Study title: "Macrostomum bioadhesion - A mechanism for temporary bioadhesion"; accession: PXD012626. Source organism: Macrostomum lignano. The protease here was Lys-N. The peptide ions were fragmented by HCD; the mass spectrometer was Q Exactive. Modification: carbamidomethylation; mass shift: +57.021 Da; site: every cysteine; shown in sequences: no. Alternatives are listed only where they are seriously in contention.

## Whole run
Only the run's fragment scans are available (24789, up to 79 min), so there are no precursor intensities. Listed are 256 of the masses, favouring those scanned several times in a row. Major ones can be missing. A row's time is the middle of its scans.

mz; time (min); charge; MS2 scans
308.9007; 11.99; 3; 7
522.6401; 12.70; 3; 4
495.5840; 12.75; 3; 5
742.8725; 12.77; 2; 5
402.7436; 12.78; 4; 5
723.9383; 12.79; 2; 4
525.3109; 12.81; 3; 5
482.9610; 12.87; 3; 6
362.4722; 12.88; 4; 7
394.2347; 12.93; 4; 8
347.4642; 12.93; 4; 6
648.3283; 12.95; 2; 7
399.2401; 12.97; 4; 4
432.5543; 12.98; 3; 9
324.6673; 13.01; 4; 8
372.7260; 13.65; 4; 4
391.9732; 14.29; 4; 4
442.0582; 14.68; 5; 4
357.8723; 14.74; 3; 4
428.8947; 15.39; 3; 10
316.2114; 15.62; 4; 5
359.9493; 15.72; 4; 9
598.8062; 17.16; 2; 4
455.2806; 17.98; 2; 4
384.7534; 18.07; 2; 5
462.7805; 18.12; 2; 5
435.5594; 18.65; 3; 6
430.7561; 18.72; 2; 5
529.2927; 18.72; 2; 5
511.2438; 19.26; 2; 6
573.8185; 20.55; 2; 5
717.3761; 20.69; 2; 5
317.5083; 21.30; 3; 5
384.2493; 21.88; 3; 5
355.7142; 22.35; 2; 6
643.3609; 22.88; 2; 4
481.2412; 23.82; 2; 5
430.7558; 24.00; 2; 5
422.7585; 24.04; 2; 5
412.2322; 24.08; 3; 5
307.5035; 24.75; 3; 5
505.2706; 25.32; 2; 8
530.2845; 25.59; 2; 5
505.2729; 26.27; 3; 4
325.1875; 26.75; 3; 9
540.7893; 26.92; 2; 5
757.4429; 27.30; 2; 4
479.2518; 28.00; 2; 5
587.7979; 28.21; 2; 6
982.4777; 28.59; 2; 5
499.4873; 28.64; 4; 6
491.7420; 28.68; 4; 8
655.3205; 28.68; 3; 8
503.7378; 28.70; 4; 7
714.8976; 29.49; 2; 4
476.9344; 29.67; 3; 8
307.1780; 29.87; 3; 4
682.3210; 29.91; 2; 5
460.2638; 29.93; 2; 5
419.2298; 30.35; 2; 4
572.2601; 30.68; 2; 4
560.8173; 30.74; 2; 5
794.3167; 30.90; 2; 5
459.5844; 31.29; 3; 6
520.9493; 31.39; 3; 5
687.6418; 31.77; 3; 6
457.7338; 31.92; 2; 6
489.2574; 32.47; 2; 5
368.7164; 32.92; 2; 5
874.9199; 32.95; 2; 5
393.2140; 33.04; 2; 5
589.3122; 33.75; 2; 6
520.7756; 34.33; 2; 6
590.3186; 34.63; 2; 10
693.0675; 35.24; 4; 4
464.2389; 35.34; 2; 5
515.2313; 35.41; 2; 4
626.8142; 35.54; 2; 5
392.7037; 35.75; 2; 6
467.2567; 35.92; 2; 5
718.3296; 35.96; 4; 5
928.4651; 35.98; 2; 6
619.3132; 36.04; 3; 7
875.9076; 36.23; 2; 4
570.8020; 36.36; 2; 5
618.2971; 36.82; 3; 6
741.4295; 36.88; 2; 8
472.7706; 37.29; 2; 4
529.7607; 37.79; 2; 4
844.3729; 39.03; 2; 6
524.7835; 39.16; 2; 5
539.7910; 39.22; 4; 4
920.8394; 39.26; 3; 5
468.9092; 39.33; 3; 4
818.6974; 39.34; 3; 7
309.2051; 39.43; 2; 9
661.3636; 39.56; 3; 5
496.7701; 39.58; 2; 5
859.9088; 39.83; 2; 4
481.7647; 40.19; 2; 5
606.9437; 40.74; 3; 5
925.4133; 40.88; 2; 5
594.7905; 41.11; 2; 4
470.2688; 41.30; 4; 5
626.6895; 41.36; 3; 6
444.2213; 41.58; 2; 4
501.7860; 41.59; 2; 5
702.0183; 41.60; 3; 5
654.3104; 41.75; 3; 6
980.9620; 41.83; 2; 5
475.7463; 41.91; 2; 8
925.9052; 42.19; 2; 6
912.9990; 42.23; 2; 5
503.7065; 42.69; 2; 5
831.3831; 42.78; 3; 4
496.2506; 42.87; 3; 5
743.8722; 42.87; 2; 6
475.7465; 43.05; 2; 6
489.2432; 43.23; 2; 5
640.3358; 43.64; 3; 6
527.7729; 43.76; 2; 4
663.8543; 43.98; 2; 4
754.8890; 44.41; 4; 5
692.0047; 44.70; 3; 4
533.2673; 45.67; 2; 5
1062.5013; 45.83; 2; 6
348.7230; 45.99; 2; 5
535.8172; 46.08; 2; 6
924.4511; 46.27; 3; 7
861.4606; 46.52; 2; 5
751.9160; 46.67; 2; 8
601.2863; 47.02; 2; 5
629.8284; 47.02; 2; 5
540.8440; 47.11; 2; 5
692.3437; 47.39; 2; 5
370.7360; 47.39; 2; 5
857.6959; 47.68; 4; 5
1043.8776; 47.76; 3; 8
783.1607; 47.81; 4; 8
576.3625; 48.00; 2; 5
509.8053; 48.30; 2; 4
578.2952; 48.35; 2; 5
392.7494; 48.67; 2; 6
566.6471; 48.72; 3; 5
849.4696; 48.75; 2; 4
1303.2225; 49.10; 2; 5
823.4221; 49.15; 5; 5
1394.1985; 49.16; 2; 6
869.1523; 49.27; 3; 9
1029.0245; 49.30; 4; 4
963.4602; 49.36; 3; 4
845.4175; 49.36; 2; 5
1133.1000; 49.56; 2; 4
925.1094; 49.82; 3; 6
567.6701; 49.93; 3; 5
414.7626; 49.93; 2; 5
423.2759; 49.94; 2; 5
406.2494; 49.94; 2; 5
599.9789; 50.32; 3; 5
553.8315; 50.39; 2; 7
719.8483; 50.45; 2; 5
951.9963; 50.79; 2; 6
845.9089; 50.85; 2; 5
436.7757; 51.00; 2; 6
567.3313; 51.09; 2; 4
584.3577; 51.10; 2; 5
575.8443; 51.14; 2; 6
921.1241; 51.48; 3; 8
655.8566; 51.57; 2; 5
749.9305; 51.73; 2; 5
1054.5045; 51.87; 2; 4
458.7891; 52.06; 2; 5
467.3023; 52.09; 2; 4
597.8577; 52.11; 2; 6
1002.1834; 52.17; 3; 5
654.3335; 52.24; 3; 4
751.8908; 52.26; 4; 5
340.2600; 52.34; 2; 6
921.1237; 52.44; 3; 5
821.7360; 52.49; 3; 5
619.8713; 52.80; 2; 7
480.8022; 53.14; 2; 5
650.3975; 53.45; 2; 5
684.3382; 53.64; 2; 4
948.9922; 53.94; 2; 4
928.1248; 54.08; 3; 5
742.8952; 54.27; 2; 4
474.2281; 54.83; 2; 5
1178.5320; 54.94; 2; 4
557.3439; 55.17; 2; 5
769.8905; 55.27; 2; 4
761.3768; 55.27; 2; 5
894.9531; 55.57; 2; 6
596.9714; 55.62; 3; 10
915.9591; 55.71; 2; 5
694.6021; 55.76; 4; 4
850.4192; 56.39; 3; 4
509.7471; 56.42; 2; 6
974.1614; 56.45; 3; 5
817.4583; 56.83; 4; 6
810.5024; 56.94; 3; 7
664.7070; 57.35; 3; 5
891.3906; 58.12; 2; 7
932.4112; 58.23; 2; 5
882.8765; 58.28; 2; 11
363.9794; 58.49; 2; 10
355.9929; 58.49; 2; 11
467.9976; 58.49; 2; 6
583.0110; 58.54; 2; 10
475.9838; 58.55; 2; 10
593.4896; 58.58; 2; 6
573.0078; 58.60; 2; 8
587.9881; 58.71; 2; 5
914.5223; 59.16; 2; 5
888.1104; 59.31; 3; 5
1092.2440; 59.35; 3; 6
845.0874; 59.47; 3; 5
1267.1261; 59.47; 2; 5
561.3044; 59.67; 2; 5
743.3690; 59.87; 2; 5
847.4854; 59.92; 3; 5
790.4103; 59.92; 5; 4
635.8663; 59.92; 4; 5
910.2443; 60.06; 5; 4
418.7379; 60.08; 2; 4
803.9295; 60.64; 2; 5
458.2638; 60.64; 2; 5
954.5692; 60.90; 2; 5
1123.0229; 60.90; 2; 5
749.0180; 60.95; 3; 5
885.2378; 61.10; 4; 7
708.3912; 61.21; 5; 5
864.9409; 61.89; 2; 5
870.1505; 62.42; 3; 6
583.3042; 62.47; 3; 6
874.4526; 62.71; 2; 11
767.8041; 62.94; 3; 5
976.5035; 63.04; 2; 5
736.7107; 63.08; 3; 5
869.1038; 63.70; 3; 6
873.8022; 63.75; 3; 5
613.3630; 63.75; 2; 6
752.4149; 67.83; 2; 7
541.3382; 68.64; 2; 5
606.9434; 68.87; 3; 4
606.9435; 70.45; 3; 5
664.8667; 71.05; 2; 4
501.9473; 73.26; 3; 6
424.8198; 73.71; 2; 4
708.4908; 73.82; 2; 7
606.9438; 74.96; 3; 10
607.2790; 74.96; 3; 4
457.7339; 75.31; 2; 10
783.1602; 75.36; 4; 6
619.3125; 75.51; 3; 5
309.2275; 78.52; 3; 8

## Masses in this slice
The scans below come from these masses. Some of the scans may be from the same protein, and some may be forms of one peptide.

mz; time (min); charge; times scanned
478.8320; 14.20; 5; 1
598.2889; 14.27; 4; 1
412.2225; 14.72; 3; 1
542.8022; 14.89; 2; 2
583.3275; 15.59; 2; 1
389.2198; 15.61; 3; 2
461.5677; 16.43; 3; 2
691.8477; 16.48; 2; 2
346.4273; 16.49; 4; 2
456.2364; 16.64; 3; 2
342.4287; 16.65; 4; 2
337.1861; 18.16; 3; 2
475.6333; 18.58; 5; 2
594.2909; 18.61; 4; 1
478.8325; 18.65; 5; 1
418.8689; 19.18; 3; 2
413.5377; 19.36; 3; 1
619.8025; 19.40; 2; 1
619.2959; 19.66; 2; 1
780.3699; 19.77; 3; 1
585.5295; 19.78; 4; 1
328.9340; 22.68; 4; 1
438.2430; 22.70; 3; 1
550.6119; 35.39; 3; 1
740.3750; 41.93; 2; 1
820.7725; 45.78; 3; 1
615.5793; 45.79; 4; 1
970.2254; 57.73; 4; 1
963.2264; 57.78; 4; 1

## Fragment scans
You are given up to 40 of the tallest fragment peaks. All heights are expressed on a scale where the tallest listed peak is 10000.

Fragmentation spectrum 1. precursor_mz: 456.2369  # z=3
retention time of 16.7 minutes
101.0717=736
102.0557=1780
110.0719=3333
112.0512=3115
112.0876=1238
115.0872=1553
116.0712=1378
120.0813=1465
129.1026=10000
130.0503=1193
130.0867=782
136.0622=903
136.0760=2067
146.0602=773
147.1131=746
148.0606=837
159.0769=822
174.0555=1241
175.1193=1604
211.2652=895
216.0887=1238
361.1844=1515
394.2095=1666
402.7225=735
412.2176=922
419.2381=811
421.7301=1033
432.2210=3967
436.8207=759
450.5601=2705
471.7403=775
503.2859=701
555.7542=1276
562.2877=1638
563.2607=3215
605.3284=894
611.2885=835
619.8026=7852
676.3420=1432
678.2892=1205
Ion assignments: 361.1844 = y3 +ARD, 432.2210 = y4 +A, 563.2607 = y5 +M, 678.2892 = y6 +D, 555.7542 = y9^2 +RFE, 619.8026 = y10^2 +K, 129.1026 = b2^2 +KK, 402.7225 = b6^2, 611.2885 = y10-17^2, 394.2095 = b6-17^2, 450.5601 = prec-17^3, 102.0557 = immonium E, 112.0876 = immonium R-17, 120.0813 = immonium F
Peptide call: KKRFEDMAARD, 99%
From: G_PROTEIN_RECEP_F3_4 domain-containing protein (A0A1I8IAE5)

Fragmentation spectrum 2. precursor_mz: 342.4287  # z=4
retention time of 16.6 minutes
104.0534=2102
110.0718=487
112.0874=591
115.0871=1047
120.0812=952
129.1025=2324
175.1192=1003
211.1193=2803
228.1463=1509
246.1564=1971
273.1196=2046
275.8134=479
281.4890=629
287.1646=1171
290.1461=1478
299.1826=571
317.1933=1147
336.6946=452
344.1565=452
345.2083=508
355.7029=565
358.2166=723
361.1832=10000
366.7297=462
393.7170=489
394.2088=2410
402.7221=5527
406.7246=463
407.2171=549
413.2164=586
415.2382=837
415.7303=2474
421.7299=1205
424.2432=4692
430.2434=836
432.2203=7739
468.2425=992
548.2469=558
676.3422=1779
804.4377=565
The same neutral mass as scan 1, in a different charge state and at about the same time. The peaks in common include scan 1's b2^2, b6^2, y3 and y4.
Ion assignments: 290.1461 = y2 +RD, 361.1832 = y3 +A, 432.2203 = y4 +A, 129.1025 = b2^2 +KK, 345.2083 = b5^2 +RFE, 804.4377 = b6 +D, 402.7221 = b6^2, 468.2425 = b7^2 +M, 273.1196 = y2-17, 344.1565 = y3-17, 336.6946 = b5-17^2, 393.7170 = b6-18^2, 394.2088 = b6-17^2, 228.1463 = internal AR, 299.1826 = internal AAR, 548.2469 = internal RFED, 104.0534 = immonium M, 112.0874 = immonium R-17, 120.0812 = immonium F
Peptide call: KKRFEDMAARD, 99%
From: G_PROTEIN_RECEP_F3_4 domain-containing protein (A0A1I8IAE5)

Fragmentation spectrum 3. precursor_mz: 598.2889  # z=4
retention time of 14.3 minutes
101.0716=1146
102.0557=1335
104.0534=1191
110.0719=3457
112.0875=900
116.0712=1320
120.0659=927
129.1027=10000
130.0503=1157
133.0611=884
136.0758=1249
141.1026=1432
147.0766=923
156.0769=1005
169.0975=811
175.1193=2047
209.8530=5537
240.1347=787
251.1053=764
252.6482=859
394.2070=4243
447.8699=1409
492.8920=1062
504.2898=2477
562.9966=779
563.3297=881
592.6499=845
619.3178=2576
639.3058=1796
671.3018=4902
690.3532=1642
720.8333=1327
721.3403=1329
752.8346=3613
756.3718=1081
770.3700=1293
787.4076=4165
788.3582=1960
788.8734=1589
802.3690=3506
Ion assignments: 175.1193 = y1 +R, 504.2898 = y5, 252.6482 = y5^2, 619.3178 = y6 +D, 690.3532 = y7 +A, 787.4076 = y8 +P, 394.2070 = y8^2, 671.3018 = b10^2, 447.8699 = b10^3, 752.8346 = b11^2 +Y, 802.3690 = b12^2 +V, 240.1347 = b2-18, 141.1026 = internal PA-28, 169.0975 = internal PA, 102.0557 = immonium E, 104.0534 = immonium M, 110.0719 = immonium H, 112.0875 = immonium R-17, 136.0758 = immonium Y
Peptide call: KERHNREM[+15.9949]EDYVPADGSKGR, 90%
From: G_PROTEIN_RECEP_F3_4 domain-containing protein (A0A1I8IAE5)

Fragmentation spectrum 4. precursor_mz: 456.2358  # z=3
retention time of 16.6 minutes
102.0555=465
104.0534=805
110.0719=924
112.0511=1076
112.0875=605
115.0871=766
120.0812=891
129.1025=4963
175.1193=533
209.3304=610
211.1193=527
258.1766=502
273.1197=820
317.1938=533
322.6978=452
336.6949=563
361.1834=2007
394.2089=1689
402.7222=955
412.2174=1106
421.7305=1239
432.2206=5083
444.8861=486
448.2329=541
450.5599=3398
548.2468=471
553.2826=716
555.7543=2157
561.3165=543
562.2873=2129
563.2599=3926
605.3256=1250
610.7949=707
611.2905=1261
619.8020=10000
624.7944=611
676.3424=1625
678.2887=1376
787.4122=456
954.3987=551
The same neutral mass as scan 2, at another charge and at about the same time. The peaks in common include that scan's b2^2, b6^2, y3 and y4.
Ion assignments: 361.1834 = y3 +ARD, 432.2206 = y4 +A, 563.2599 = y5 +M, 678.2887 = y6 +D, 954.3987 = y8 +FE, 555.7543 = y9^2 +R, 619.8020 = y10^2 +K, 129.1025 = b2^2 +KK, 402.7222 = b6^2, 273.1197 = y2-17, 610.7949 = y10-18^2, 611.2905 = y10-17^2, 336.6949 = b5-17^2, 787.4122 = b6-17, 394.2089 = b6-17^2, 450.5599 = prec-17^3, 548.2468 = internal RFED, 561.3165 = internal KRFE, 102.0555 = immonium E, 104.0534 = immonium M, 112.0875 = immonium R-17, 120.0812 = immonium F
Peptide call: KKRFEDMAARD, 99%
From: G_PROTEIN_RECEP_F3_4 domain-containing protein (A0A1I8IAE5)

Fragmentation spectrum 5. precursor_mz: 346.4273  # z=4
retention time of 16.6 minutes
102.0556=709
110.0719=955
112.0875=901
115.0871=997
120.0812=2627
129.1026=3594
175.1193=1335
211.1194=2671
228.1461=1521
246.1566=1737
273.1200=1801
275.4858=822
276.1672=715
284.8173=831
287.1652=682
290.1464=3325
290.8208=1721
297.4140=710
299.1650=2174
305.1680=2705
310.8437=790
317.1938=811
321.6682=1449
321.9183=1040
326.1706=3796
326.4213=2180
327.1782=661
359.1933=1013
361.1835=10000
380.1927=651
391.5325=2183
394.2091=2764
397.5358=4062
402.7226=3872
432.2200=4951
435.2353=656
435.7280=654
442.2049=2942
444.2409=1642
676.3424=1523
Relative to scan 1, this peptide measures about 15.99 Da heavier. Shared peaks include scan 1's b2^2, b6^2, y3 and y4.
Ion assignments: 290.1464 = y2 +RD, 361.1835 = y3 +A, 432.2200 = y4 +A, 129.1026 = b2^2 +KK, 402.7226 = b6^2, 273.1200 = y2-17, 394.2091 = b6-17^2, 228.1461 = internal AR, 102.0556 = immonium E, 112.0875 = immonium R-17, 120.0812 = immonium F
Peptide call: KKRFEDM[+15.9949]AARD, 99%
From: G_PROTEIN_RECEP_F3_4 domain-containing protein (A0A1I8IAE5)

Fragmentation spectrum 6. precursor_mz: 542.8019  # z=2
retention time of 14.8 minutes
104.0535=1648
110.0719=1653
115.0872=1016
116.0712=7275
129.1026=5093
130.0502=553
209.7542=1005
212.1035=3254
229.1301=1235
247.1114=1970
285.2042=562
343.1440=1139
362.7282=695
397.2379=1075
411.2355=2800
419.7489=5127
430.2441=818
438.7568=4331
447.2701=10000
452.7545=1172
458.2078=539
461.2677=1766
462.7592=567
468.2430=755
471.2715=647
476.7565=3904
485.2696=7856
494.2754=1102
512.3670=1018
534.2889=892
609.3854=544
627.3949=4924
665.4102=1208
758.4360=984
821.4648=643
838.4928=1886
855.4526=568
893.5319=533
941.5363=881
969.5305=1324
Ion assignments: 116.0712 = y1 +P, 247.1114 = y2 +M, 458.2078 = y4 +PN, 285.2042 = b2 +KR, 512.3670 = b4 +VK, 627.3949 = b5 +D, 362.7282 = b6^2 +P, 838.4928 = b7 +N, 419.7489 = b7^2, 969.5305 = b8 +M, 485.2696 = b8^2, 343.1440 = y3-18, 609.3854 = b5-18, 821.4648 = b7-17, 411.2355 = b7-17^2, 476.7565 = b8-17^2, 941.5363 = a8, 534.2889 = prec-17^2, 212.1035 = internal PN, 104.0535 = immonium M
Peptide call: KRVKDPNMP, 99%
From: G_PROTEIN_RECEP_F3_4 domain-containing protein (A0A1I8IAE5)

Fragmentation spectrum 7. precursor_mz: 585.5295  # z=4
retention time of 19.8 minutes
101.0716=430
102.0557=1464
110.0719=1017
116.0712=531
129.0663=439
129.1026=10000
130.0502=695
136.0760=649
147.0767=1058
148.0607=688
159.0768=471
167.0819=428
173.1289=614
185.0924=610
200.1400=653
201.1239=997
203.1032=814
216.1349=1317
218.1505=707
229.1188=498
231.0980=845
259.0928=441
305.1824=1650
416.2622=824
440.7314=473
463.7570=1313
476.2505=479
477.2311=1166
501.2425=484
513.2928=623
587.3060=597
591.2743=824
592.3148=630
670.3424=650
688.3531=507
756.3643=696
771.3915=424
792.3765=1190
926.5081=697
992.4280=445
Ion assignments: 218.1505 = y2 +KA, 305.1824 = y3 +S, 477.2311 = y5 +GD, 591.2743 = y6 +N, 992.4280 = y11, 587.3060 = b5, 688.3531 = b6 +T, 200.1400 = y2-18, 201.1239 = y2-17, 670.3424 = b6-18, 771.3915 = b7-18, 501.2425 = b9-18^2, 102.0557 = immonium E
Peptide call: KTVEETTTEEAKAGDASNGDSKA, 90%
From: Uncharacterized protein (BOX15_Mlig024388g1, A0A267EFH4)

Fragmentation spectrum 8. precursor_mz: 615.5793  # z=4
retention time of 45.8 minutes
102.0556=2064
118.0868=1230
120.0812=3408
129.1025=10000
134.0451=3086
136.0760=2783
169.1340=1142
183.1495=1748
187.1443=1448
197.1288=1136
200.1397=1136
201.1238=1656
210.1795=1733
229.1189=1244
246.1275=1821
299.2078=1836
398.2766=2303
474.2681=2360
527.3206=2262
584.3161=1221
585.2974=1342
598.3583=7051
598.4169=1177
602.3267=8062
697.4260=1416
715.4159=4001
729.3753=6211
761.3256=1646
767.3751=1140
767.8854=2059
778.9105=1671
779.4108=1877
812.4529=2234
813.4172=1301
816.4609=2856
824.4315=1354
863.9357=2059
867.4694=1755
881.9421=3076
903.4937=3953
Ion assignments: 134.0451 = y1 +D, 474.2681 = y4 +RAL, 602.3267 = y5 +Q, 715.4159 = y6 +L, 816.4609 = y7 +T, 903.4937 = y8 +S, 767.8854 = y13^2, 824.4315 = y14^2 +L, 881.9421 = y15^2 +D, 200.1397 = b2 +KA, 299.2078 = b3 +V, 398.2766 = b4 +V, 527.3206 = b5 +E, 598.3583 = b6 +A, 697.4260 = b7 +V, 812.4529 = b8 +D, 729.3753 = b13^2, 778.9105 = b14^2 +V, 229.1189 = y2-18, 584.3161 = y5-18, 585.2974 = y5-17, 813.4172 = b15-18^2, 201.1238 = internal LS, 102.0556 = immonium E, 779.4108 = b14^2 M+1
Peptide call: KAVVEAVDLSRCEVSTLQRALD, 99%
From: BTB domain-containing protein (BOX15_Mlig013387g1, A0A267F938)

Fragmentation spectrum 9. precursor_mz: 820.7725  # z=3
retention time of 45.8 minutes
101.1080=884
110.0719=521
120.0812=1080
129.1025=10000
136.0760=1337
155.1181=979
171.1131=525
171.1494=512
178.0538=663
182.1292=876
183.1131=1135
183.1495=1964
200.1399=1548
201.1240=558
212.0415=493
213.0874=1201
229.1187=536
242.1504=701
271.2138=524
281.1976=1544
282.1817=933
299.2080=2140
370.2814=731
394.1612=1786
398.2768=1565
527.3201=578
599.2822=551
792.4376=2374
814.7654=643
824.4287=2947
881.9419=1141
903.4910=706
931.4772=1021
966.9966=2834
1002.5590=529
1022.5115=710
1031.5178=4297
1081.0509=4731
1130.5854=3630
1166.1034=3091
Ion assignments: 903.4910 = y8, 1002.5590 = y9 +V, 824.4287 = y14^2, 881.9419 = y15^2 +D, 931.4772 = y16^2 +V, 966.9966 = y17^2 +A, 1031.5178 = y18^2 +E, 1081.0509 = y19^2 +V, 1130.5854 = y20^2 +V, 1166.1034 = y21^2 +A, 200.1399 = b2 +KA, 299.2080 = b3 +V, 398.2768 = b4 +V, 527.3201 = b5 +E, 229.1187 = y2-18, 1022.5115 = y18-18^2, 182.1292 = b2-18, 183.1131 = b2-17, 281.1976 = b3-18, 282.1817 = b3-17, 101.1080 = a1, 271.2138 = a3, 370.2814 = a4, 814.7654 = prec-17^3, 171.1131 = internal AV, 201.1240 = internal LS, 242.1504 = internal LQ
Peptide call: KAVVEAVDLSRCEVSTLQRALD picked at isotope +1, 90%
From: BTB domain-containing protein (BOX15_Mlig013387g1, A0A267F938)

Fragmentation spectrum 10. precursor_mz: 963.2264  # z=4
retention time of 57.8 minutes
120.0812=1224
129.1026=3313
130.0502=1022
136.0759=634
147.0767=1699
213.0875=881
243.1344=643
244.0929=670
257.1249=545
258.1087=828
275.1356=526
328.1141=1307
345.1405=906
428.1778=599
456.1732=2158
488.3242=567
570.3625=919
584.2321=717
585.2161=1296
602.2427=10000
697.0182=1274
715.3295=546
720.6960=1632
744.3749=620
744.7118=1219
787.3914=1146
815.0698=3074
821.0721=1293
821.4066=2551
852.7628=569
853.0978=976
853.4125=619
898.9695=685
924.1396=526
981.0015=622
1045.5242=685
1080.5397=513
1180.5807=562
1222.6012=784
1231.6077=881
Ion assignments: 147.0767 = y1 +Q, 275.1356 = y2 +Q, 602.2427 = y5 +PDD, 715.3295 = y6 +I, 570.3625 = b6, 898.9695 = b17^2, 697.0182 = b19^3 +YE, 1080.5397 = b20^2 +A, 720.6960 = b20^3, 744.3749 = b21^3 +A, 1180.5807 = b22^2 +E, 787.3914 = b22^3, 821.0721 = b23^3 +T, 130.0502 = y1-17, 257.1249 = y2-18, 258.1087 = y2-17, 584.2321 = y5-18, 585.2161 = y5-17, 1222.6012 = b23-17^2, 213.0875 = internal PD, 244.0929 = internal DQ, 328.1141 = internal PDD, 345.1405 = internal AGES, 456.1732 = internal PDDQ, 136.0759 = immonium Y, 744.7118 = b21^3 M+1, 821.4066 = b23^3 M+1
Peptide call: KLAASVPADYRASHDTLYEAAETLLTAGESIPDDQQ picked at isotope +3, 90%
From: BTB domain-containing protein (BOX15_Mlig013387g1, A0A267F938)

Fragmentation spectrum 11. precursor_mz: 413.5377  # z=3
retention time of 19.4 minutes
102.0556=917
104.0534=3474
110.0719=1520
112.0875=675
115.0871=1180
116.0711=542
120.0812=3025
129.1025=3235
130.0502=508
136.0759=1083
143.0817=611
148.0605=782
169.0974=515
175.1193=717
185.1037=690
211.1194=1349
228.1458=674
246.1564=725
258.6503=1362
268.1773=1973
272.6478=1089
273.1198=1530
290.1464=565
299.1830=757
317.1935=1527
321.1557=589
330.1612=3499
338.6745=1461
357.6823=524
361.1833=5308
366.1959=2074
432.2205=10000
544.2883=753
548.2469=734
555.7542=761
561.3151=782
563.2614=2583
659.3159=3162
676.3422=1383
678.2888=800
Relative to scan 4, the neutral mass is about 128.09 Da lighter. The peaks in common include that scan's y3, y4, y5, y6 and y9^2. Shifted by that mass, divided by the ion's charge: scan 4's b6^2 to 338.6745 (b5^2 here).
Ion assignments: 290.1464 = y2 +RD, 361.1833 = y3 +A, 432.2205 = y4 +A, 563.2614 = y5 +M, 678.2888 = y6 +D, 555.7542 = y9^2 +RFE, 561.3151 = b4, 676.3422 = b5 +D, 338.6745 = b5^2, 273.1198 = y2-17, 268.1773 = b2-17, 544.2883 = b4-17, 272.6478 = b4-17^2, 659.3159 = b5-17, 330.1612 = b5-17^2, 115.0871 = internal AA-28, 143.0817 = internal AA, 228.1458 = internal AR, 299.1830 = internal AAR, 548.2469 = internal RFED, 102.0556 = immonium E, 104.0534 = immonium M, 112.0875 = immonium R-17, 120.0812 = immonium F
Peptide call: KRFEDMAARD, 99%
From: G_PROTEIN_RECEP_F3_4 domain-containing protein (A0A1I8IAE5)

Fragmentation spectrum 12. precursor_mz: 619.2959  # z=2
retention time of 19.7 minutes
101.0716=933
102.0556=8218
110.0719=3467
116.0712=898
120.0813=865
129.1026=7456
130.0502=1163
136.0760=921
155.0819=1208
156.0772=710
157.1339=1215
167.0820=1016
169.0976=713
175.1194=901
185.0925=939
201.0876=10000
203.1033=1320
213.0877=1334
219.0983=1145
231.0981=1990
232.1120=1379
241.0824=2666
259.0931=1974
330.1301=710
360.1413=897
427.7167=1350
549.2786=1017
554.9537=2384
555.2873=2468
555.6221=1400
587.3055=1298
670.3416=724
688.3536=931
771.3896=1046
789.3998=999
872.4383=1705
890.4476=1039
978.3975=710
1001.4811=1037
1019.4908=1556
Ion assignments: 219.0983 = y2 +EA, 587.3055 = b5, 688.3536 = b6 +T, 789.3998 = b7 +T, 890.4476 = b8 +T, 1019.4908 = b9 +E, 201.0876 = y2-18, 330.1301 = y3-18, 670.3416 = b6-18, 771.3896 = b7-18, 872.4383 = b8-18, 1001.4811 = b9-18, 360.1413 = internal EET, 102.0556 = immonium E
Peptide call: KTVEETTTEEA, 99%
From: Uncharacterized protein (BOX15_Mlig024388g1, A0A267EFH4)

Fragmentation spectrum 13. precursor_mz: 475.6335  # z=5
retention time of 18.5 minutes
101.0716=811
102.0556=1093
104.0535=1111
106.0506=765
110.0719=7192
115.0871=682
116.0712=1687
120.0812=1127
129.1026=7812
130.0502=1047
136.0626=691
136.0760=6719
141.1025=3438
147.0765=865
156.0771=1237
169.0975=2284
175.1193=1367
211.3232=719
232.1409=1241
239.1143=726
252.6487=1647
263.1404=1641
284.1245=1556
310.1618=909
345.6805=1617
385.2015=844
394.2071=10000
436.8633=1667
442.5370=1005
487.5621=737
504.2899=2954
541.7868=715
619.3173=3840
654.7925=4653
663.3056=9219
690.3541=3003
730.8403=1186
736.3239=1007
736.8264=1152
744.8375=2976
Against scan 3, this peptide measures about 16.00 Da lighter. The peaks in common include that scan's y1, y5, y5^2, y6, y7 and y8^2. Moved by the same mass, divided by the ion's charge: scan 3's b10^2 to 663.3056, b10^3 to 442.5370, b11^2 to 744.8375.
Ion assignments: 175.1193 = y1 +R, 232.1409 = y2 +G, 504.2899 = y5 +GSK, 252.6487 = y5^2, 619.3173 = y6 +D, 310.1618 = y6^2, 690.3541 = y7 +A, 345.6805 = y7^2, 394.2071 = y8^2 +P, 263.1404 = y8^3, 663.3056 = b10^2, 442.5370 = b10^3, 744.8375 = b11^2 +Y, 385.2015 = y8-18^2, 654.7925 = b10-17^2, 736.3239 = b11-17^2, 141.1025 = internal PA-28, 169.0975 = internal PA, 284.1245 = internal PAD, 102.0556 = immonium E, 104.0535 = immonium M, 110.0719 = immonium H, 136.0760 = immonium Y, 736.8264 = b11-17^2 M+1
Peptide call: KERHNREMEDYVPADGSKGR, 90%
From: G_PROTEIN_RECEP_F3_4 domain-containing protein (A0A1I8IAE5)

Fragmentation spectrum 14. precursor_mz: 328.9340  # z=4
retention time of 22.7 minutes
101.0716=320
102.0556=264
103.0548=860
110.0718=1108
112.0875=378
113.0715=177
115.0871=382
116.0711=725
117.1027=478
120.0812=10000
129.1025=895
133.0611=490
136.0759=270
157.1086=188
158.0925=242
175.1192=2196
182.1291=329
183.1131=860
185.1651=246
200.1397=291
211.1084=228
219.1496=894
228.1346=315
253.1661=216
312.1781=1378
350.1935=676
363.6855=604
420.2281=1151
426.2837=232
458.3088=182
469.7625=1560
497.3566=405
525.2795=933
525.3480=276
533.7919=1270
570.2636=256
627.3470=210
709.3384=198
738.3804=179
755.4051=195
Ion assignments: 175.1192 = y1 +R, 312.1781 = y2 +H, 570.2636 = y4 +EE, 363.6855 = y5^2 +R, 420.2281 = y6^2 +I, 469.7625 = y7^2 +V, 533.7919 = y8^2 +Q, 157.1086 = y1-18, 158.0925 = y1-17, 709.3384 = y5-17, 525.2795 = y8-17^2, 219.1496 = a2, 200.1397 = internal VQ-28, 228.1346 = internal VQ, 101.0716 = immonium Q, 102.0556 = immonium E, 110.0718 = immonium H, 112.0875 = immonium R-17, 120.0812 = immonium F
Peptide call: FVQVIREEHR, 99%
From: G_PROTEIN_RECEP_F3_4 domain-containing protein (A0A1I8IAE5)

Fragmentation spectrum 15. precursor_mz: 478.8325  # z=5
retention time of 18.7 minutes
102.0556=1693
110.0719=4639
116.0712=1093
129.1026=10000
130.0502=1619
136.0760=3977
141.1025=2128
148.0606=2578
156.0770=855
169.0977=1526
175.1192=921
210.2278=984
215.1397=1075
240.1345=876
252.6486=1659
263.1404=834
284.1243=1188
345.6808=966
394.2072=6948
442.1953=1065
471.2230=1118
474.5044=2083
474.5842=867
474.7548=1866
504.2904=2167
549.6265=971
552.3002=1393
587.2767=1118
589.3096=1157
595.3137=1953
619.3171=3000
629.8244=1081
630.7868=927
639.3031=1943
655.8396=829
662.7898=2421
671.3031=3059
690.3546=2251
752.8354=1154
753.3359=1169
Same neutral mass as scan 3, at another charge, but 4 min later. Shared peaks include that scan's b10^2, b11^2, y1, y5, y5^2, y6, y7 and y8^2.
Ion assignments: 175.1192 = y1 +R, 504.2904 = y5, 252.6486 = y5^2, 619.3171 = y6 +D, 690.3546 = y7 +A, 345.6808 = y7^2, 394.2072 = y8^2 +P, 263.1404 = y8^3, 671.3031 = b10^2, 752.8354 = b11^2 +Y, 240.1345 = b2-18, 662.7898 = b10-17^2, 141.1025 = internal PA-28, 169.0977 = internal PA, 284.1243 = internal PAD, 102.0556 = immonium E, 110.0719 = immonium H, 136.0760 = immonium Y, 753.3359 = b11^2 M+1
Peptide call: KERHNREM[+15.9949]EDYVPADGSKGR, 90%
From: G_PROTEIN_RECEP_F3_4 domain-containing protein (A0A1I8IAE5)

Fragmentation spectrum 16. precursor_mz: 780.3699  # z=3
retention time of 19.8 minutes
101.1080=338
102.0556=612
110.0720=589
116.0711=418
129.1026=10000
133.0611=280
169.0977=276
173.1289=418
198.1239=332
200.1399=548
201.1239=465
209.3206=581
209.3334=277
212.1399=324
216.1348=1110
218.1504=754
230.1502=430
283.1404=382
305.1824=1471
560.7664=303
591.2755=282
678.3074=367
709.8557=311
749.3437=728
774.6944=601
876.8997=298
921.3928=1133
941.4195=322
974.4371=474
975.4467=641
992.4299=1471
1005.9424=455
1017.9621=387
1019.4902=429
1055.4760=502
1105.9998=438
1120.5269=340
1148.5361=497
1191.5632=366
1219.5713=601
Same neutral mass as scan 7, at another charge and at about the same time. Shared peaks include scan 7's y2, y3, y6 and y11.
Ion assignments: 218.1504 = y2 +KA, 305.1824 = y3 +S, 591.2755 = y6 +NGD, 678.3074 = y7 +S, 749.3437 = y8 +A, 921.3928 = y10 +GD, 992.4299 = y11 +A, 1120.5269 = y12 +K, 560.7664 = y12^2, 1191.5632 = y13 +A, 876.8997 = y18^2, 941.4195 = y19^2 +E, 1005.9424 = y20^2 +E, 1055.4760 = y21^2 +V, 1105.9998 = y22^2 +T, 230.1502 = b2 +KT, 1019.4902 = b9, 1148.5361 = b10 +E, 1219.5713 = b11 +A, 709.8557 = b13^2 +KA, 1017.9621 = b20^2, 200.1399 = y2-18, 201.1239 = y2-17, 212.1399 = b2-18, 101.1080 = a1, 774.6944 = prec-17^3, 198.1239 = internal SK-18, 216.1348 = internal SK, 102.0556 = immonium E
Peptide call: KTVEETTTEEAKAGDASNGDSKA, 99%
From: Uncharacterized protein (BOX15_Mlig024388g1, A0A267EFH4)

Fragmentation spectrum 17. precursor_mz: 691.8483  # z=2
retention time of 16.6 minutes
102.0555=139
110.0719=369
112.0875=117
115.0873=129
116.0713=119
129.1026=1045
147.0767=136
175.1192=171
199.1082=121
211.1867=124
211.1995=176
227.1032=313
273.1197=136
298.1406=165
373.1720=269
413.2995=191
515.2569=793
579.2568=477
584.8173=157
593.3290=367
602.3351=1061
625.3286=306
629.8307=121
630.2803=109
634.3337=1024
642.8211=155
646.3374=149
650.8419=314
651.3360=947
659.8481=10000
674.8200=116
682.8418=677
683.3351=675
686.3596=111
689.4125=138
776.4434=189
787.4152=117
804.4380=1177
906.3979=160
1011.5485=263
Ion assignments: 579.2568 = y5, 413.2995 = b3 +KKR, 689.4125 = b5 +FE, 804.4380 = b6 +D, 625.3286 = b10^2, 273.1197 = y2-17, 515.2569 = y5-64, 906.3979 = y8-64, 787.4152 = b6-17, 776.4434 = a6, 659.8481 = prec-64^2, 682.8418 = prec-18^2, 683.3351 = prec-17^2, 102.0555 = immonium E, 112.0875 = immonium R-17
Peptide call: KKRFEDM[+15.9949]AARD, 90%
From: G_PROTEIN_RECEP_F3_4 domain-containing protein (A0A1I8IAE5)

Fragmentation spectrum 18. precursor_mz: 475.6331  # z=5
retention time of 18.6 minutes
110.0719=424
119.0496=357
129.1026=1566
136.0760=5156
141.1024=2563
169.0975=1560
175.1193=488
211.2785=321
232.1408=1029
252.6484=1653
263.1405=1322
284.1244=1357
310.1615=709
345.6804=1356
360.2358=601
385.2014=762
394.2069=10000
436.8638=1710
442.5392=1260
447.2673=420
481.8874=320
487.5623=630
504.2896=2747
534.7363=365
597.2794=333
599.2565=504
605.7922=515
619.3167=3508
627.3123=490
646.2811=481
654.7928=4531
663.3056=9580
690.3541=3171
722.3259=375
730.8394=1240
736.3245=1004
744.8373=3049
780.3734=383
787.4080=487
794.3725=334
The same precursor as scan 13 and at about the same time. Shared peaks include scan 13's y5, y5^2, y6, y6^2, y7, y7^2, y8^2 and y8^3.
Ion assignments: 175.1193 = y1 +R, 232.1408 = y2 +G, 360.2358 = y3 +K, 447.2673 = y4 +S, 504.2896 = y5 +G, 252.6484 = y5^2, 619.3167 = y6 +D, 310.1615 = y6^2, 690.3541 = y7 +A, 345.6804 = y7^2, 787.4080 = y8 +P, 394.2069 = y8^2, 263.1405 = y8^3, 605.7922 = b9^2, 663.3056 = b10^2 +D, 442.5392 = b10^3, 744.8373 = b11^2 +Y, 794.3725 = b12^2 +V, 385.2014 = y8-18^2, 597.2794 = b9-17^2, 654.7928 = b10-17^2, 736.3245 = b11-17^2, 141.1024 = internal PA-28, 169.0975 = internal PA, 284.1244 = internal PAD, 110.0719 = immonium H, 136.0760 = immonium Y
Peptide call: KERHNREMEDYVPADGSKGR, 99%
From: G_PROTEIN_RECEP_F3_4 domain-containing protein (A0A1I8IAE5)

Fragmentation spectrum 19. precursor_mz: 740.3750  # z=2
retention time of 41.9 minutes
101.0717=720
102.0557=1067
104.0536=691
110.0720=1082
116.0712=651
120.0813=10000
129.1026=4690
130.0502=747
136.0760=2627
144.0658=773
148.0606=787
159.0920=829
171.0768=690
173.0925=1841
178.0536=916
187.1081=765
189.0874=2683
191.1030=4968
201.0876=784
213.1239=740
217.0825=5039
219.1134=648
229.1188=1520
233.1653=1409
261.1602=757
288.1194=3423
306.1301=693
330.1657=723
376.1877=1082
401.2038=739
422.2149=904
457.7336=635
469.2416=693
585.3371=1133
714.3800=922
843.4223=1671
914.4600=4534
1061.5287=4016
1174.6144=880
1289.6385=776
Ion assignments: 191.1030 = y2 +TA, 306.1301 = y3 +D, 585.3371 = b6, 714.3800 = b7 +E, 843.4223 = b8 +E, 422.2149 = b8^2, 914.4600 = b9 +A, 457.7336 = b9^2, 1061.5287 = b10 +F, 1174.6144 = b11 +I, 1289.6385 = b12 +D, 173.0925 = y2-18, 288.1194 = y3-18, 401.2038 = y4-18, 213.1239 = b2-17, 469.2416 = b5-17, 189.0874 = internal DT-28, 201.0876 = internal EA, 217.0825 = internal DT, 219.1134 = internal AF, 229.1188 = internal VE, 233.1653 = internal FI-28, 261.1602 = internal FI, 330.1657 = internal IDT, 376.1877 = internal FID, 102.0557 = immonium E, 120.0813 = immonium F
Peptide call: KTAANVEEAFIDTA, 99%
From: Uncharacterized protein (BOX15_Mlig022821g1, A0A267EII7)

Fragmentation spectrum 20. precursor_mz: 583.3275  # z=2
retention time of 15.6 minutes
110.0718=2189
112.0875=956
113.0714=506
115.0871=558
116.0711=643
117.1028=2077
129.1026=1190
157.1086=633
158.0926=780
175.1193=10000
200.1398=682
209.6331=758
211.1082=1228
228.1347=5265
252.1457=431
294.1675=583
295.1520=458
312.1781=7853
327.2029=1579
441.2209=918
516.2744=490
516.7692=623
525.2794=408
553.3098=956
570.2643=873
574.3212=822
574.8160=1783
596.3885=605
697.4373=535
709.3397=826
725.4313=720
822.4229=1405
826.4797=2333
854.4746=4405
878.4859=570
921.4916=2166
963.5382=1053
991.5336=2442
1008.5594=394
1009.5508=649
Relative to scan 14, this peptide measures about 147.07 Da lighter. The peaks in common include that scan's y1, y2 and y4.
Ion assignments: 175.1193 = y1 +R, 312.1781 = y2 +H, 441.2209 = y3 +E, 570.2643 = y4 +E, 228.1347 = b2 +VQ, 327.2029 = b3 +V, 596.3885 = b5 +IR, 725.4313 = b6 +E, 854.4746 = b7 +E, 991.5336 = b8 +H, 157.1086 = y1-18, 158.0926 = y1-17, 294.1675 = y2-18, 295.1520 = y2-17, 709.3397 = y5-17, 822.4229 = y6-17, 921.4916 = y7-17, 525.2794 = y8-17^2, 211.1082 = b2-17, 200.1398 = a2, 697.4373 = a6, 826.4797 = a7, 963.5382 = a8, 574.3212 = prec-18^2, 574.8160 = prec-17^2, 110.0718 = immonium H, 112.0875 = immonium R-17
Peptide call: VQVIREEHR, 99%
From: G_PROTEIN_RECEP_F3_4 domain-containing protein (A0A1I8IAE5)

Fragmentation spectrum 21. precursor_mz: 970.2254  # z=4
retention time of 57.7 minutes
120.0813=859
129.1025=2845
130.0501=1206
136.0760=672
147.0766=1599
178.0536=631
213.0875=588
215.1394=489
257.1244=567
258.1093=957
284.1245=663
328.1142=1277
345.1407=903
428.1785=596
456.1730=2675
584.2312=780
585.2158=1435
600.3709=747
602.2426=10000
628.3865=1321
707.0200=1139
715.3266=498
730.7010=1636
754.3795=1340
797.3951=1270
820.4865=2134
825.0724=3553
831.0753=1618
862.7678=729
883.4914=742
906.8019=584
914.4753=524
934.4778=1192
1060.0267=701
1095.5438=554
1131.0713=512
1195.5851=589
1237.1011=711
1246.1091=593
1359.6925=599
Ion assignments: 147.0766 = y1 +Q, 602.2426 = y5, 715.3266 = y6 +I, 600.3709 = b6, 883.4914 = b9 +PAD, 1060.0267 = b19^2, 707.0200 = b19^3, 1095.5438 = b20^2 +A, 730.7010 = b20^3, 1131.0713 = b21^2 +A, 754.3795 = b21^3, 1195.5851 = b22^2 +E, 797.3951 = b22^3, 1246.1091 = b23^2 +T, 831.0753 = b23^3, 130.0501 = y1-17, 257.1244 = y2-18, 258.1093 = y2-17, 584.2312 = y5-18, 585.2158 = y5-17, 1237.1011 = b23-18^2, 213.0875 = internal PD, 215.1394 = internal TL, 284.1245 = internal PAD, 328.1142 = internal PDD, 345.1407 = internal AGES, 456.1730 = internal PDDQ, 136.0760 = immonium Y
Peptide call: KLATSVPADYRASHDTLYEAAETLLTAGESIPDDQQ picked at isotope +1, 90%
From: a variant or close relative of BTB domain-containing protein (BOX15_Mlig013387g1, A0A267F938)

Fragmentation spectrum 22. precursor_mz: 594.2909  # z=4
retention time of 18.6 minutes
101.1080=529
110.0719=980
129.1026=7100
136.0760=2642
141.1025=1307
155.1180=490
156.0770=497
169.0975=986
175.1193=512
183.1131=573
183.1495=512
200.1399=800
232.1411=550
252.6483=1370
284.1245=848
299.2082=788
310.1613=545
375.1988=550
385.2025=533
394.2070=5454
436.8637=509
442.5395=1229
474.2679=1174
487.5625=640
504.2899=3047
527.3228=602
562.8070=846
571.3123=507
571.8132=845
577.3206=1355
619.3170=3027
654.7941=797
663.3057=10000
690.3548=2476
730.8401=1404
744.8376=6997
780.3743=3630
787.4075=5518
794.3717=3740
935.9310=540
Same neutral mass as scan 13, in a different charge state and at about the same time. Shared peaks include that scan's y1, y2, y5, y5^2, y6, y6^2, y7 and y8^2.
Ion assignments: 175.1193 = y1 +R, 232.1411 = y2 +G, 504.2899 = y5 +GSK, 252.6483 = y5^2, 619.3170 = y6 +D, 310.1613 = y6^2, 690.3548 = y7 +A, 787.4075 = y8 +P, 394.2070 = y8^2, 663.3057 = b10^2, 442.5395 = b10^3, 744.8376 = b11^2 +Y, 794.3717 = b12^2 +V, 935.9310 = b15^2 +PAD, 385.2025 = y8-18^2, 654.7941 = b10-17^2, 101.1080 = a1, 141.1025 = internal PA-28, 169.0975 = internal PA, 284.1245 = internal PAD, 110.0719 = immonium H, 136.0760 = immonium Y
Peptide call: KERHNREMEDYVPADGSKGR, 90%
From: G_PROTEIN_RECEP_F3_4 domain-containing protein (A0A1I8IAE5)

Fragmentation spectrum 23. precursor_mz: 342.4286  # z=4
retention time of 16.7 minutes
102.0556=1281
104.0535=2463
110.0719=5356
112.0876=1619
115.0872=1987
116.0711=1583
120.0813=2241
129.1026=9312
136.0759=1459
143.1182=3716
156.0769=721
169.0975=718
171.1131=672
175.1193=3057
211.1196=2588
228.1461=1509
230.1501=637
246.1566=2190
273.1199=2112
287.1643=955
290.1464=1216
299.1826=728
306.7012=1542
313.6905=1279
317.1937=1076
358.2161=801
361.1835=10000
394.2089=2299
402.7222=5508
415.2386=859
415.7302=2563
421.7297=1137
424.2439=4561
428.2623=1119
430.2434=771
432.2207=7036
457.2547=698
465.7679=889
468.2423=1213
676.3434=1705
Same neutral mass as scan 4, in a different charge state and at about the same time. The peaks in common include scan 4's b2^2, b6^2, y3 and y4.
Ion assignments: 290.1464 = y2 +RD, 361.1835 = y3 +A, 432.2207 = y4 +A, 129.1026 = b2^2 +KK, 402.7222 = b6^2, 468.2423 = b7^2 +M, 273.1199 = y2-17, 394.2089 = b6-17^2, 228.1461 = internal AR, 299.1826 = internal AAR, 102.0556 = immonium E, 104.0535 = immonium M, 112.0876 = immonium R-17, 120.0813 = immonium F
Peptide call: KKRFEDMAARD, 99%
From: G_PROTEIN_RECEP_F3_4 domain-containing protein (A0A1I8IAE5)

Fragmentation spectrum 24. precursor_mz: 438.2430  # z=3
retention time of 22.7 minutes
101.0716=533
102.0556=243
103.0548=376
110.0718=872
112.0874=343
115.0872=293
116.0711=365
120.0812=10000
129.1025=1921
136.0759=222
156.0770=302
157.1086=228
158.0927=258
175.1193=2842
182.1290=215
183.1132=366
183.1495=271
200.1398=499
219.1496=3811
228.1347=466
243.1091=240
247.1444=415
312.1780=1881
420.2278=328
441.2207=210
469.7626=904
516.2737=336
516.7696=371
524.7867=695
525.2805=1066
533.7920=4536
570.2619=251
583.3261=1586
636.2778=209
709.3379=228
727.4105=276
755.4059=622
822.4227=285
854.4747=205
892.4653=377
Same neutral mass as scan 14, at another charge and at about the same time. Recurring here: scan 14's y1, y2, y4, y6^2, y7^2 and y8^2.
Ion assignments: 175.1193 = y1 +R, 312.1780 = y2 +H, 441.2207 = y3 +E, 570.2619 = y4 +E, 420.2278 = y6^2 +IR, 469.7626 = y7^2 +V, 533.7920 = y8^2 +Q, 583.3261 = y9^2 +V, 247.1444 = b2 +FV, 157.1086 = y1-18, 158.0927 = y1-17, 709.3379 = y5-17, 822.4227 = y6-17, 524.7867 = y8-18^2, 525.2805 = y8-17^2, 219.1496 = a2, 200.1398 = internal VQ-28, 228.1347 = internal VQ, 101.0716 = immonium Q, 102.0556 = immonium E, 110.0718 = immonium H, 112.0874 = immonium R-17, 120.0812 = immonium F
Peptide call: FVQVIREEHR, 99%
From: G_PROTEIN_RECEP_F3_4 domain-containing protein (A0A1I8IAE5)

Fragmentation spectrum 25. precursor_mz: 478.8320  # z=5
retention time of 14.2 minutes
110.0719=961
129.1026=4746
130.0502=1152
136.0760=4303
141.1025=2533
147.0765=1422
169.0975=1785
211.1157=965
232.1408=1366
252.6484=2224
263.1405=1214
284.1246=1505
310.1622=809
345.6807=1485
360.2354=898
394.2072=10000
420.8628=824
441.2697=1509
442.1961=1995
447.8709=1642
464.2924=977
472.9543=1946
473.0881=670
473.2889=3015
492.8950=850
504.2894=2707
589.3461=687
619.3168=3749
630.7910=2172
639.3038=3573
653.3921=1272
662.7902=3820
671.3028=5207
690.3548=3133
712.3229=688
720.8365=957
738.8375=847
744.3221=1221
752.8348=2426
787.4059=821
The same precursor as scan 15, but 4 min earlier. Recurring here: that scan's b11^2, y5, y5^2, y6, y7, y7^2, y8^2 and y8^3.
Ion assignments: 232.1408 = y2 +GR, 360.2354 = y3 +K, 504.2894 = y5 +GS, 252.6484 = y5^2, 619.3168 = y6 +D, 310.1622 = y6^2, 690.3548 = y7 +A, 345.6807 = y7^2, 787.4059 = y8 +P, 394.2072 = y8^2, 263.1405 = y8^3, 671.3028 = b10^2, 447.8709 = b10^3, 752.8348 = b11^2 +Y, 662.7902 = b10-17^2, 744.3221 = b11-17^2, 141.1025 = internal PA-28, 169.0975 = internal PA, 284.1246 = internal PAD, 110.0719 = immonium H, 136.0760 = immonium Y
Peptide call: KERHNREM[+15.9949]EDYVPADGSKGR, 90%
From: G_PROTEIN_RECEP_F3_4 domain-containing protein (A0A1I8IAE5)

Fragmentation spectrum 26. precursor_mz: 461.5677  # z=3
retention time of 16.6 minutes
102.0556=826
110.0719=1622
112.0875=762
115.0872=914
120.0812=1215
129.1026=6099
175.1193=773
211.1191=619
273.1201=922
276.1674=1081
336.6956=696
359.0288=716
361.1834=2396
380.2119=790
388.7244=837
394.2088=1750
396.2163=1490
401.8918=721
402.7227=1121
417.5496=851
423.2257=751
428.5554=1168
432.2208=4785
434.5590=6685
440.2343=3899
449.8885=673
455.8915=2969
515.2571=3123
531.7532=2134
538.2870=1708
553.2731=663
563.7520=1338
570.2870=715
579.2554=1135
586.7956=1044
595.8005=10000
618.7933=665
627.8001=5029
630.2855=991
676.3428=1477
The same neutral mass as scan 5, in a different charge state and at about the same time. The peaks in common include scan 5's b2^2, b6^2, y3 and y4.
Ion assignments: 361.1834 = y3 +ARD, 432.2208 = y4 +A, 579.2554 = y5 +M[+15.9949], 563.7520 = y9^2, 627.8001 = y10^2 +K, 129.1026 = b2^2 +KK, 402.7227 = b6^2, 273.1201 = y2-17, 515.2571 = y5-64, 630.2855 = y6-64, 531.7532 = y9-64^2, 595.8005 = y10-64^2, 618.7933 = y10-18^2, 336.6956 = b5-17^2, 394.2088 = b6-17^2, 440.2343 = prec-64^3, 455.8915 = prec-17^3, 102.0556 = immonium E, 112.0875 = immonium R-17, 120.0812 = immonium F
Peptide call: KKRFEDM[+15.9949]AARD, 99%
From: G_PROTEIN_RECEP_F3_4 domain-containing protein (A0A1I8IAE5)

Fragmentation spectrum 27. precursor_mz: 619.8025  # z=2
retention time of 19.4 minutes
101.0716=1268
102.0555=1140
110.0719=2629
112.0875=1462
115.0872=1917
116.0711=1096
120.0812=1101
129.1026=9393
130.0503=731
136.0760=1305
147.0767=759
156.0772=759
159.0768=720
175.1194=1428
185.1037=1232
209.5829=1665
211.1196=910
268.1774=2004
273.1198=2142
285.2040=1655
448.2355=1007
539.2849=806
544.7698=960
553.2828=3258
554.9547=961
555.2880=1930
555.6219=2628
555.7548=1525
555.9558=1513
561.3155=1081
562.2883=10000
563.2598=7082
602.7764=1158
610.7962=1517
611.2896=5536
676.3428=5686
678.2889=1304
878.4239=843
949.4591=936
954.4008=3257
Same neutral mass as scan 11, in a different charge state and at about the same time. The peaks in common include that scan's b4, b5, y5, y6 and y9^2.
Ion assignments: 563.2598 = y5, 678.2889 = y6 +D, 954.4008 = y8 +FE, 555.7548 = y9^2 +R, 285.2040 = b2 +KR, 561.3155 = b4 +FE, 676.3428 = b5 +D, 878.4239 = b7 +MA, 949.4591 = b8 +A, 553.2828 = b9^2 +R, 273.1198 = y2-17, 268.1774 = b2-17, 544.7698 = b9-17^2, 610.7962 = prec-18^2, 611.2896 = prec-17^2, 102.0555 = immonium E, 112.0875 = immonium R-17, 120.0812 = immonium F
Peptide call: KRFEDMAARD, 99%
From: G_PROTEIN_RECEP_F3_4 domain-containing protein (A0A1I8IAE5)

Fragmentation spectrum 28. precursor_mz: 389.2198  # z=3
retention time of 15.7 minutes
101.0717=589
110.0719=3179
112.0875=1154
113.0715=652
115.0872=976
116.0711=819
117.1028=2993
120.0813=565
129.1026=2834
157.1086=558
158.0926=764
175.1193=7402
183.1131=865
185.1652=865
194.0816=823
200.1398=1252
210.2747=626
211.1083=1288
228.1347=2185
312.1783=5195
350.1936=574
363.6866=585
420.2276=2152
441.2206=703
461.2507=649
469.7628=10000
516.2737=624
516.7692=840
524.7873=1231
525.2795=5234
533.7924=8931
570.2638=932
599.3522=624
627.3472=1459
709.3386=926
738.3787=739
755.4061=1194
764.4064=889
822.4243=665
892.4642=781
Same neutral mass as scan 20, in a different charge state and at about the same time. The peaks in common include scan 20's b2, y1, y2, y3 and y4.
Ion assignments: 175.1193 = y1 +R, 312.1783 = y2 +H, 441.2206 = y3 +E, 570.2638 = y4 +E, 363.6866 = y5^2 +R, 420.2276 = y6^2 +I, 469.7628 = y7^2 +V, 533.7924 = y8^2 +Q, 228.1347 = b2 +VQ, 157.1086 = y1-18, 158.0926 = y1-17, 709.3386 = y5-17, 822.4243 = y6-17, 461.2507 = y7-17^2, 524.7873 = y8-18^2, 525.2795 = y8-17^2, 211.1083 = b2-17, 200.1398 = a2, 101.0717 = immonium Q, 110.0719 = immonium H, 112.0875 = immonium R-17
Peptide call: VQVIREEHR, 99%
From: G_PROTEIN_RECEP_F3_4 domain-containing protein (A0A1I8IAE5)

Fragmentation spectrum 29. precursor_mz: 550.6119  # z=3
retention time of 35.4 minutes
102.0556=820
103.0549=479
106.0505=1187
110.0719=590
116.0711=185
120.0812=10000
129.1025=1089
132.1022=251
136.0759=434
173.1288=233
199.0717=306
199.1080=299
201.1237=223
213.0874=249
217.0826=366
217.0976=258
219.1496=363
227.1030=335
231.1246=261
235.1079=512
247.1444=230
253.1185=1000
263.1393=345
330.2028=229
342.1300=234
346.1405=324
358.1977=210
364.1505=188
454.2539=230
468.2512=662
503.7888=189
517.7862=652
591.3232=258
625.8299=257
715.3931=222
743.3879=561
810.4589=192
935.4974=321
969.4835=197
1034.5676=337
Ion assignments: 106.0505 = y1 +S, 253.1185 = y2 +F, 129.1025 = b2^2 +KK, 935.4974 = b8, 468.2512 = b8^2, 1034.5676 = b9 +V, 517.7862 = b9^2, 591.3232 = b10^2 +F, 235.1079 = y2-18, 364.1505 = y3-18, 625.8299 = b11-18^2, 173.1288 = internal TV-28, 199.0717 = internal SE-18, 201.1237 = internal TV, 213.0874 = internal PD, 217.0826 = internal SE, 219.1496 = internal VF-28, 247.1444 = internal VF, 342.1300 = internal PDE, 102.0556 = immonium E, 110.0719 = immonium H, 120.0812 = immonium F
Peptide call: KKHPDETVVFSEFS, 90%
From: G_PROTEIN_RECEP_F3_4 domain-containing protein (A0A1I8IAE5)

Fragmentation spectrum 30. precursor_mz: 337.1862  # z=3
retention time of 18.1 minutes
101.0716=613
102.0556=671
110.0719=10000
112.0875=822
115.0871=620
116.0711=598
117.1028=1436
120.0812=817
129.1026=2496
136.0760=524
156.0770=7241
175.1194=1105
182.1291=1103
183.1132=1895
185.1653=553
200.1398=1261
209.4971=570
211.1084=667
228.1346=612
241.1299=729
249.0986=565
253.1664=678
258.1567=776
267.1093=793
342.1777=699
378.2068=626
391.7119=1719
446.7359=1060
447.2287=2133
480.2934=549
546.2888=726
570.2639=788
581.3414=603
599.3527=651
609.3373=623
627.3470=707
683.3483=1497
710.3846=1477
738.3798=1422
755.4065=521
Against scan 28, the neutral mass is about 156.10 Da lighter. Recurring here: that scan's b2. Moved by the same mass, divided by the ion's charge: scan 28's y2 to 156.0770 (y1 here), y6^2 to 342.1777 (y5^2 here), y7^2 to 391.7119 (y6^2 here).
Ion assignments: 156.0770 = y1 +H, 570.2639 = y4 +REE, 683.3483 = y5 +I, 342.1777 = y5^2, 391.7119 = y6^2 +V, 228.1346 = b2 +VQ, 267.1093 = y2-18, 446.7359 = y7-18^2, 447.2287 = y7-17^2, 211.1084 = b2-17, 200.1398 = a2, 101.0716 = immonium Q, 102.0556 = immonium E, 110.0719 = immonium H, 112.0875 = immonium R-17
Peptide call: VQVIREEH, 99%
From: G_PROTEIN_RECEP_F3_4 domain-containing protein (A0A1I8IAE5)

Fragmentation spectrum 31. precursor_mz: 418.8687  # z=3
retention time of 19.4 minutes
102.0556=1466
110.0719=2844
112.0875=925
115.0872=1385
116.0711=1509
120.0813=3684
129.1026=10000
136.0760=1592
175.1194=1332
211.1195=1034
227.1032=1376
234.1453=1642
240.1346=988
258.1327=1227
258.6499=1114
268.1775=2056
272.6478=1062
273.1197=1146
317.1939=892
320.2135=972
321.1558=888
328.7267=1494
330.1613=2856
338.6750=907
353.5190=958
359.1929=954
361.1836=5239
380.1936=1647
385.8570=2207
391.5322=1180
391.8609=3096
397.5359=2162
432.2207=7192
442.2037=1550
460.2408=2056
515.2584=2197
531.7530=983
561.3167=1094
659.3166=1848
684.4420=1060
Compared with scan 11, the neutral mass is about 15.99 Da heavier. Recurring here: scan 11's b4, b5^2, y3 and y4.
Ion assignments: 361.1836 = y3 +ARD, 432.2207 = y4 +A, 561.3167 = b4, 338.6750 = b5^2 +D, 273.1197 = y2-17, 515.2584 = y5-64, 268.1775 = b2-17, 272.6478 = b4-17^2, 659.3166 = b5-17, 330.1613 = b5-17^2, 397.5359 = prec-64^3, 102.0556 = immonium E, 112.0875 = immonium R-17, 120.0813 = immonium F
Peptide call: KRFEDM[+15.9949]AARD, 90%
From: G_PROTEIN_RECEP_F3_4 domain-containing protein (A0A1I8IAE5)

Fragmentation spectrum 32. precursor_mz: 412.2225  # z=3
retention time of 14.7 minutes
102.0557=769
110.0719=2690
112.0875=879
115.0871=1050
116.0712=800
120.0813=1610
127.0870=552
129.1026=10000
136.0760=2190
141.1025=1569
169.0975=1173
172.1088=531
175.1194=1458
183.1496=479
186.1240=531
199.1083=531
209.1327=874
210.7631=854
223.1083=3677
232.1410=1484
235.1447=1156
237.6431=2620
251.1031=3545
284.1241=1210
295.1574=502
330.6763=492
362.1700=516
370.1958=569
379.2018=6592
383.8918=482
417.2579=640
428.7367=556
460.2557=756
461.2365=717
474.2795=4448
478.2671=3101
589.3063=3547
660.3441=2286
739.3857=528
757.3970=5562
Ion assignments: 175.1194 = y1 +R, 232.1410 = y2 +G, 417.2579 = y4 +GK, 209.1327 = y4^2, 474.2795 = y5 +G, 237.6431 = y5^2, 589.3063 = y6 +D, 295.1574 = y6^2, 660.3441 = y7 +A, 330.6763 = y7^2, 757.3970 = y8 +P, 428.7367 = y9^2 +V, 379.2018 = b3 +KSY, 478.2671 = b4 +V, 172.1088 = y3-17^2, 739.3857 = y8-18, 370.1958 = y8-18^2, 199.1083 = b2-17, 362.1700 = b3-17, 460.2557 = b4-18, 461.2365 = b4-17, 141.1025 = internal PA-28, 169.0975 = internal PA, 186.1240 = internal GK, 223.1083 = internal SY-28, 251.1031 = internal SY, 284.1241 = internal PAD, 112.0875 = immonium R-17, 136.0760 = immonium Y
Peptide call: KSYVPADGGKGR, 99%
From: a variant or close relative of G_PROTEIN_RECEP_F3_4 domain-containing protein (A0A1I8IAE5)

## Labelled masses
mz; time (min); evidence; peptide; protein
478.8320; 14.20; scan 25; KERHNREM[+15.9949]EDYVPADGSKGR; G_PROTEIN_RECEP_F3_4 domain-containing protein (A0A1I8IAE5)
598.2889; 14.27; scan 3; KERHNREM[+15.9949]EDYVPADGSKGR; G_PROTEIN_RECEP_F3_4 domain-containing protein (A0A1I8IAE5)
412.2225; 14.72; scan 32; KSYVPADGGKGR; a variant or close relative of G_PROTEIN_RECEP_F3_4 domain-containing protein (A0A1I8IAE5)
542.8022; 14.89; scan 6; KRVKDPNMP; G_PROTEIN_RECEP_F3_4 domain-containing protein (A0A1I8IAE5)
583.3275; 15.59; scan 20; VQVIREEHR; G_PROTEIN_RECEP_F3_4 domain-containing protein (A0A1I8IAE5)
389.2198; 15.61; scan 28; VQVIREEHR; G_PROTEIN_RECEP_F3_4 domain-containing protein (A0A1I8IAE5)
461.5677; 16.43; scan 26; KKRFEDM[+15.9949]AARD; G_PROTEIN_RECEP_F3_4 domain-containing protein (A0A1I8IAE5)
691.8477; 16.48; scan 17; KKRFEDM[+15.9949]AARD; G_PROTEIN_RECEP_F3_4 domain-containing protein (A0A1I8IAE5)
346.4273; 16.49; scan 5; KKRFEDM[+15.9949]AARD; G_PROTEIN_RECEP_F3_4 domain-containing protein (A0A1I8IAE5)
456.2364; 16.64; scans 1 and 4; KKRFEDMAARD; G_PROTEIN_RECEP_F3_4 domain-containing protein (A0A1I8IAE5)
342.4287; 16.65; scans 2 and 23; KKRFEDMAARD; G_PROTEIN_RECEP_F3_4 domain-containing protein (A0A1I8IAE5)
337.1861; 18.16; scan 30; VQVIREEH; G_PROTEIN_RECEP_F3_4 domain-containing protein (A0A1I8IAE5)
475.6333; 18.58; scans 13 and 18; KERHNREMEDYVPADGSKGR; G_PROTEIN_RECEP_F3_4 domain-containing protein (A0A1I8IAE5)
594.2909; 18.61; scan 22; KERHNREMEDYVPADGSKGR; G_PROTEIN_RECEP_F3_4 domain-containing protein (A0A1I8IAE5)
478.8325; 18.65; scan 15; KERHNREM[+15.9949]EDYVPADGSKGR; G_PROTEIN_RECEP_F3_4 domain-containing protein (A0A1I8IAE5)
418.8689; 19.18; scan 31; KRFEDM[+15.9949]AARD; G_PROTEIN_RECEP_F3_4 domain-containing protein (A0A1I8IAE5)
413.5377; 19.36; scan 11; KRFEDMAARD; G_PROTEIN_RECEP_F3_4 domain-containing protein (A0A1I8IAE5)
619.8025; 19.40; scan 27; KRFEDMAARD; G_PROTEIN_RECEP_F3_4 domain-containing protein (A0A1I8IAE5)
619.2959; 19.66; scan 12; KTVEETTTEEA; Uncharacterized protein (A0A267EFH4)
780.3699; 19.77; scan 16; KTVEETTTEEAKAGDASNGDSKA; Uncharacterized protein (A0A267EFH4)
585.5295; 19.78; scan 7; KTVEETTTEEAKAGDASNGDSKA; Uncharacterized protein (A0A267EFH4)
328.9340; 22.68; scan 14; FVQVIREEHR; G_PROTEIN_RECEP_F3_4 domain-containing protein (A0A1I8IAE5)
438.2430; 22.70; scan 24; FVQVIREEHR; G_PROTEIN_RECEP_F3_4 domain-containing protein (A0A1I8IAE5)
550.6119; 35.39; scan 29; KKHPDETVVFSEFS; G_PROTEIN_RECEP_F3_4 domain-containing protein (A0A1I8IAE5)
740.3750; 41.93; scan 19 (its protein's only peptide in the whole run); KTAANVEEAFIDTA; Uncharacterized protein (A0A267EII7) (rests on one peptide)
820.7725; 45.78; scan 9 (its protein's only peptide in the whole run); KAVVEAVDLSRCEVSTLQRALD picked at isotope +1; BTB domain-containing protein (A0A267F938) (rests on one peptide)
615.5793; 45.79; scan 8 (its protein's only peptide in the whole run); KAVVEAVDLSRCEVSTLQRALD; BTB domain-containing protein (A0A267F938) (rests on one peptide)
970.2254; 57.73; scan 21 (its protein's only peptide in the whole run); KLATSVPADYRASHDTLYEAAETLLTAGESIPDDQQ picked at isotope +1; a variant or close relative of BTB domain-containing protein (A0A267F938) (rests on one peptide)
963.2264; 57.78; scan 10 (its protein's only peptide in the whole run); KLAASVPADYRASHDTLYEAAETLLTAGESIPDDQQ picked at isotope +3; BTB domain-containing protein (A0A267F938) (rests on one peptide)

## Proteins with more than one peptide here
- Scans 1, 2, 3, 4, 5, 6, 11, 13, 14, 15, 17, 18, 20, 22, 23, 24, 25, 26, 27, 28, 29, 30, 31 and 32: 9 peptides of G_PROTEIN_RECEP_F3_4 domain-containing protein (A0A1I8IAE5) or of its close relatives.
- Scans 7, 12 and 16: 2 peptides of Uncharacterized protein (BOX15_Mlig024388g1, A0A267EFH4). These scans cover residues 21-43 of its 65 residues.
- Scans 8, 9, 10 and 21: 3 peptides of BTB domain-containing protein (BOX15_Mlig013387g1, A0A267F938) or of its close relatives.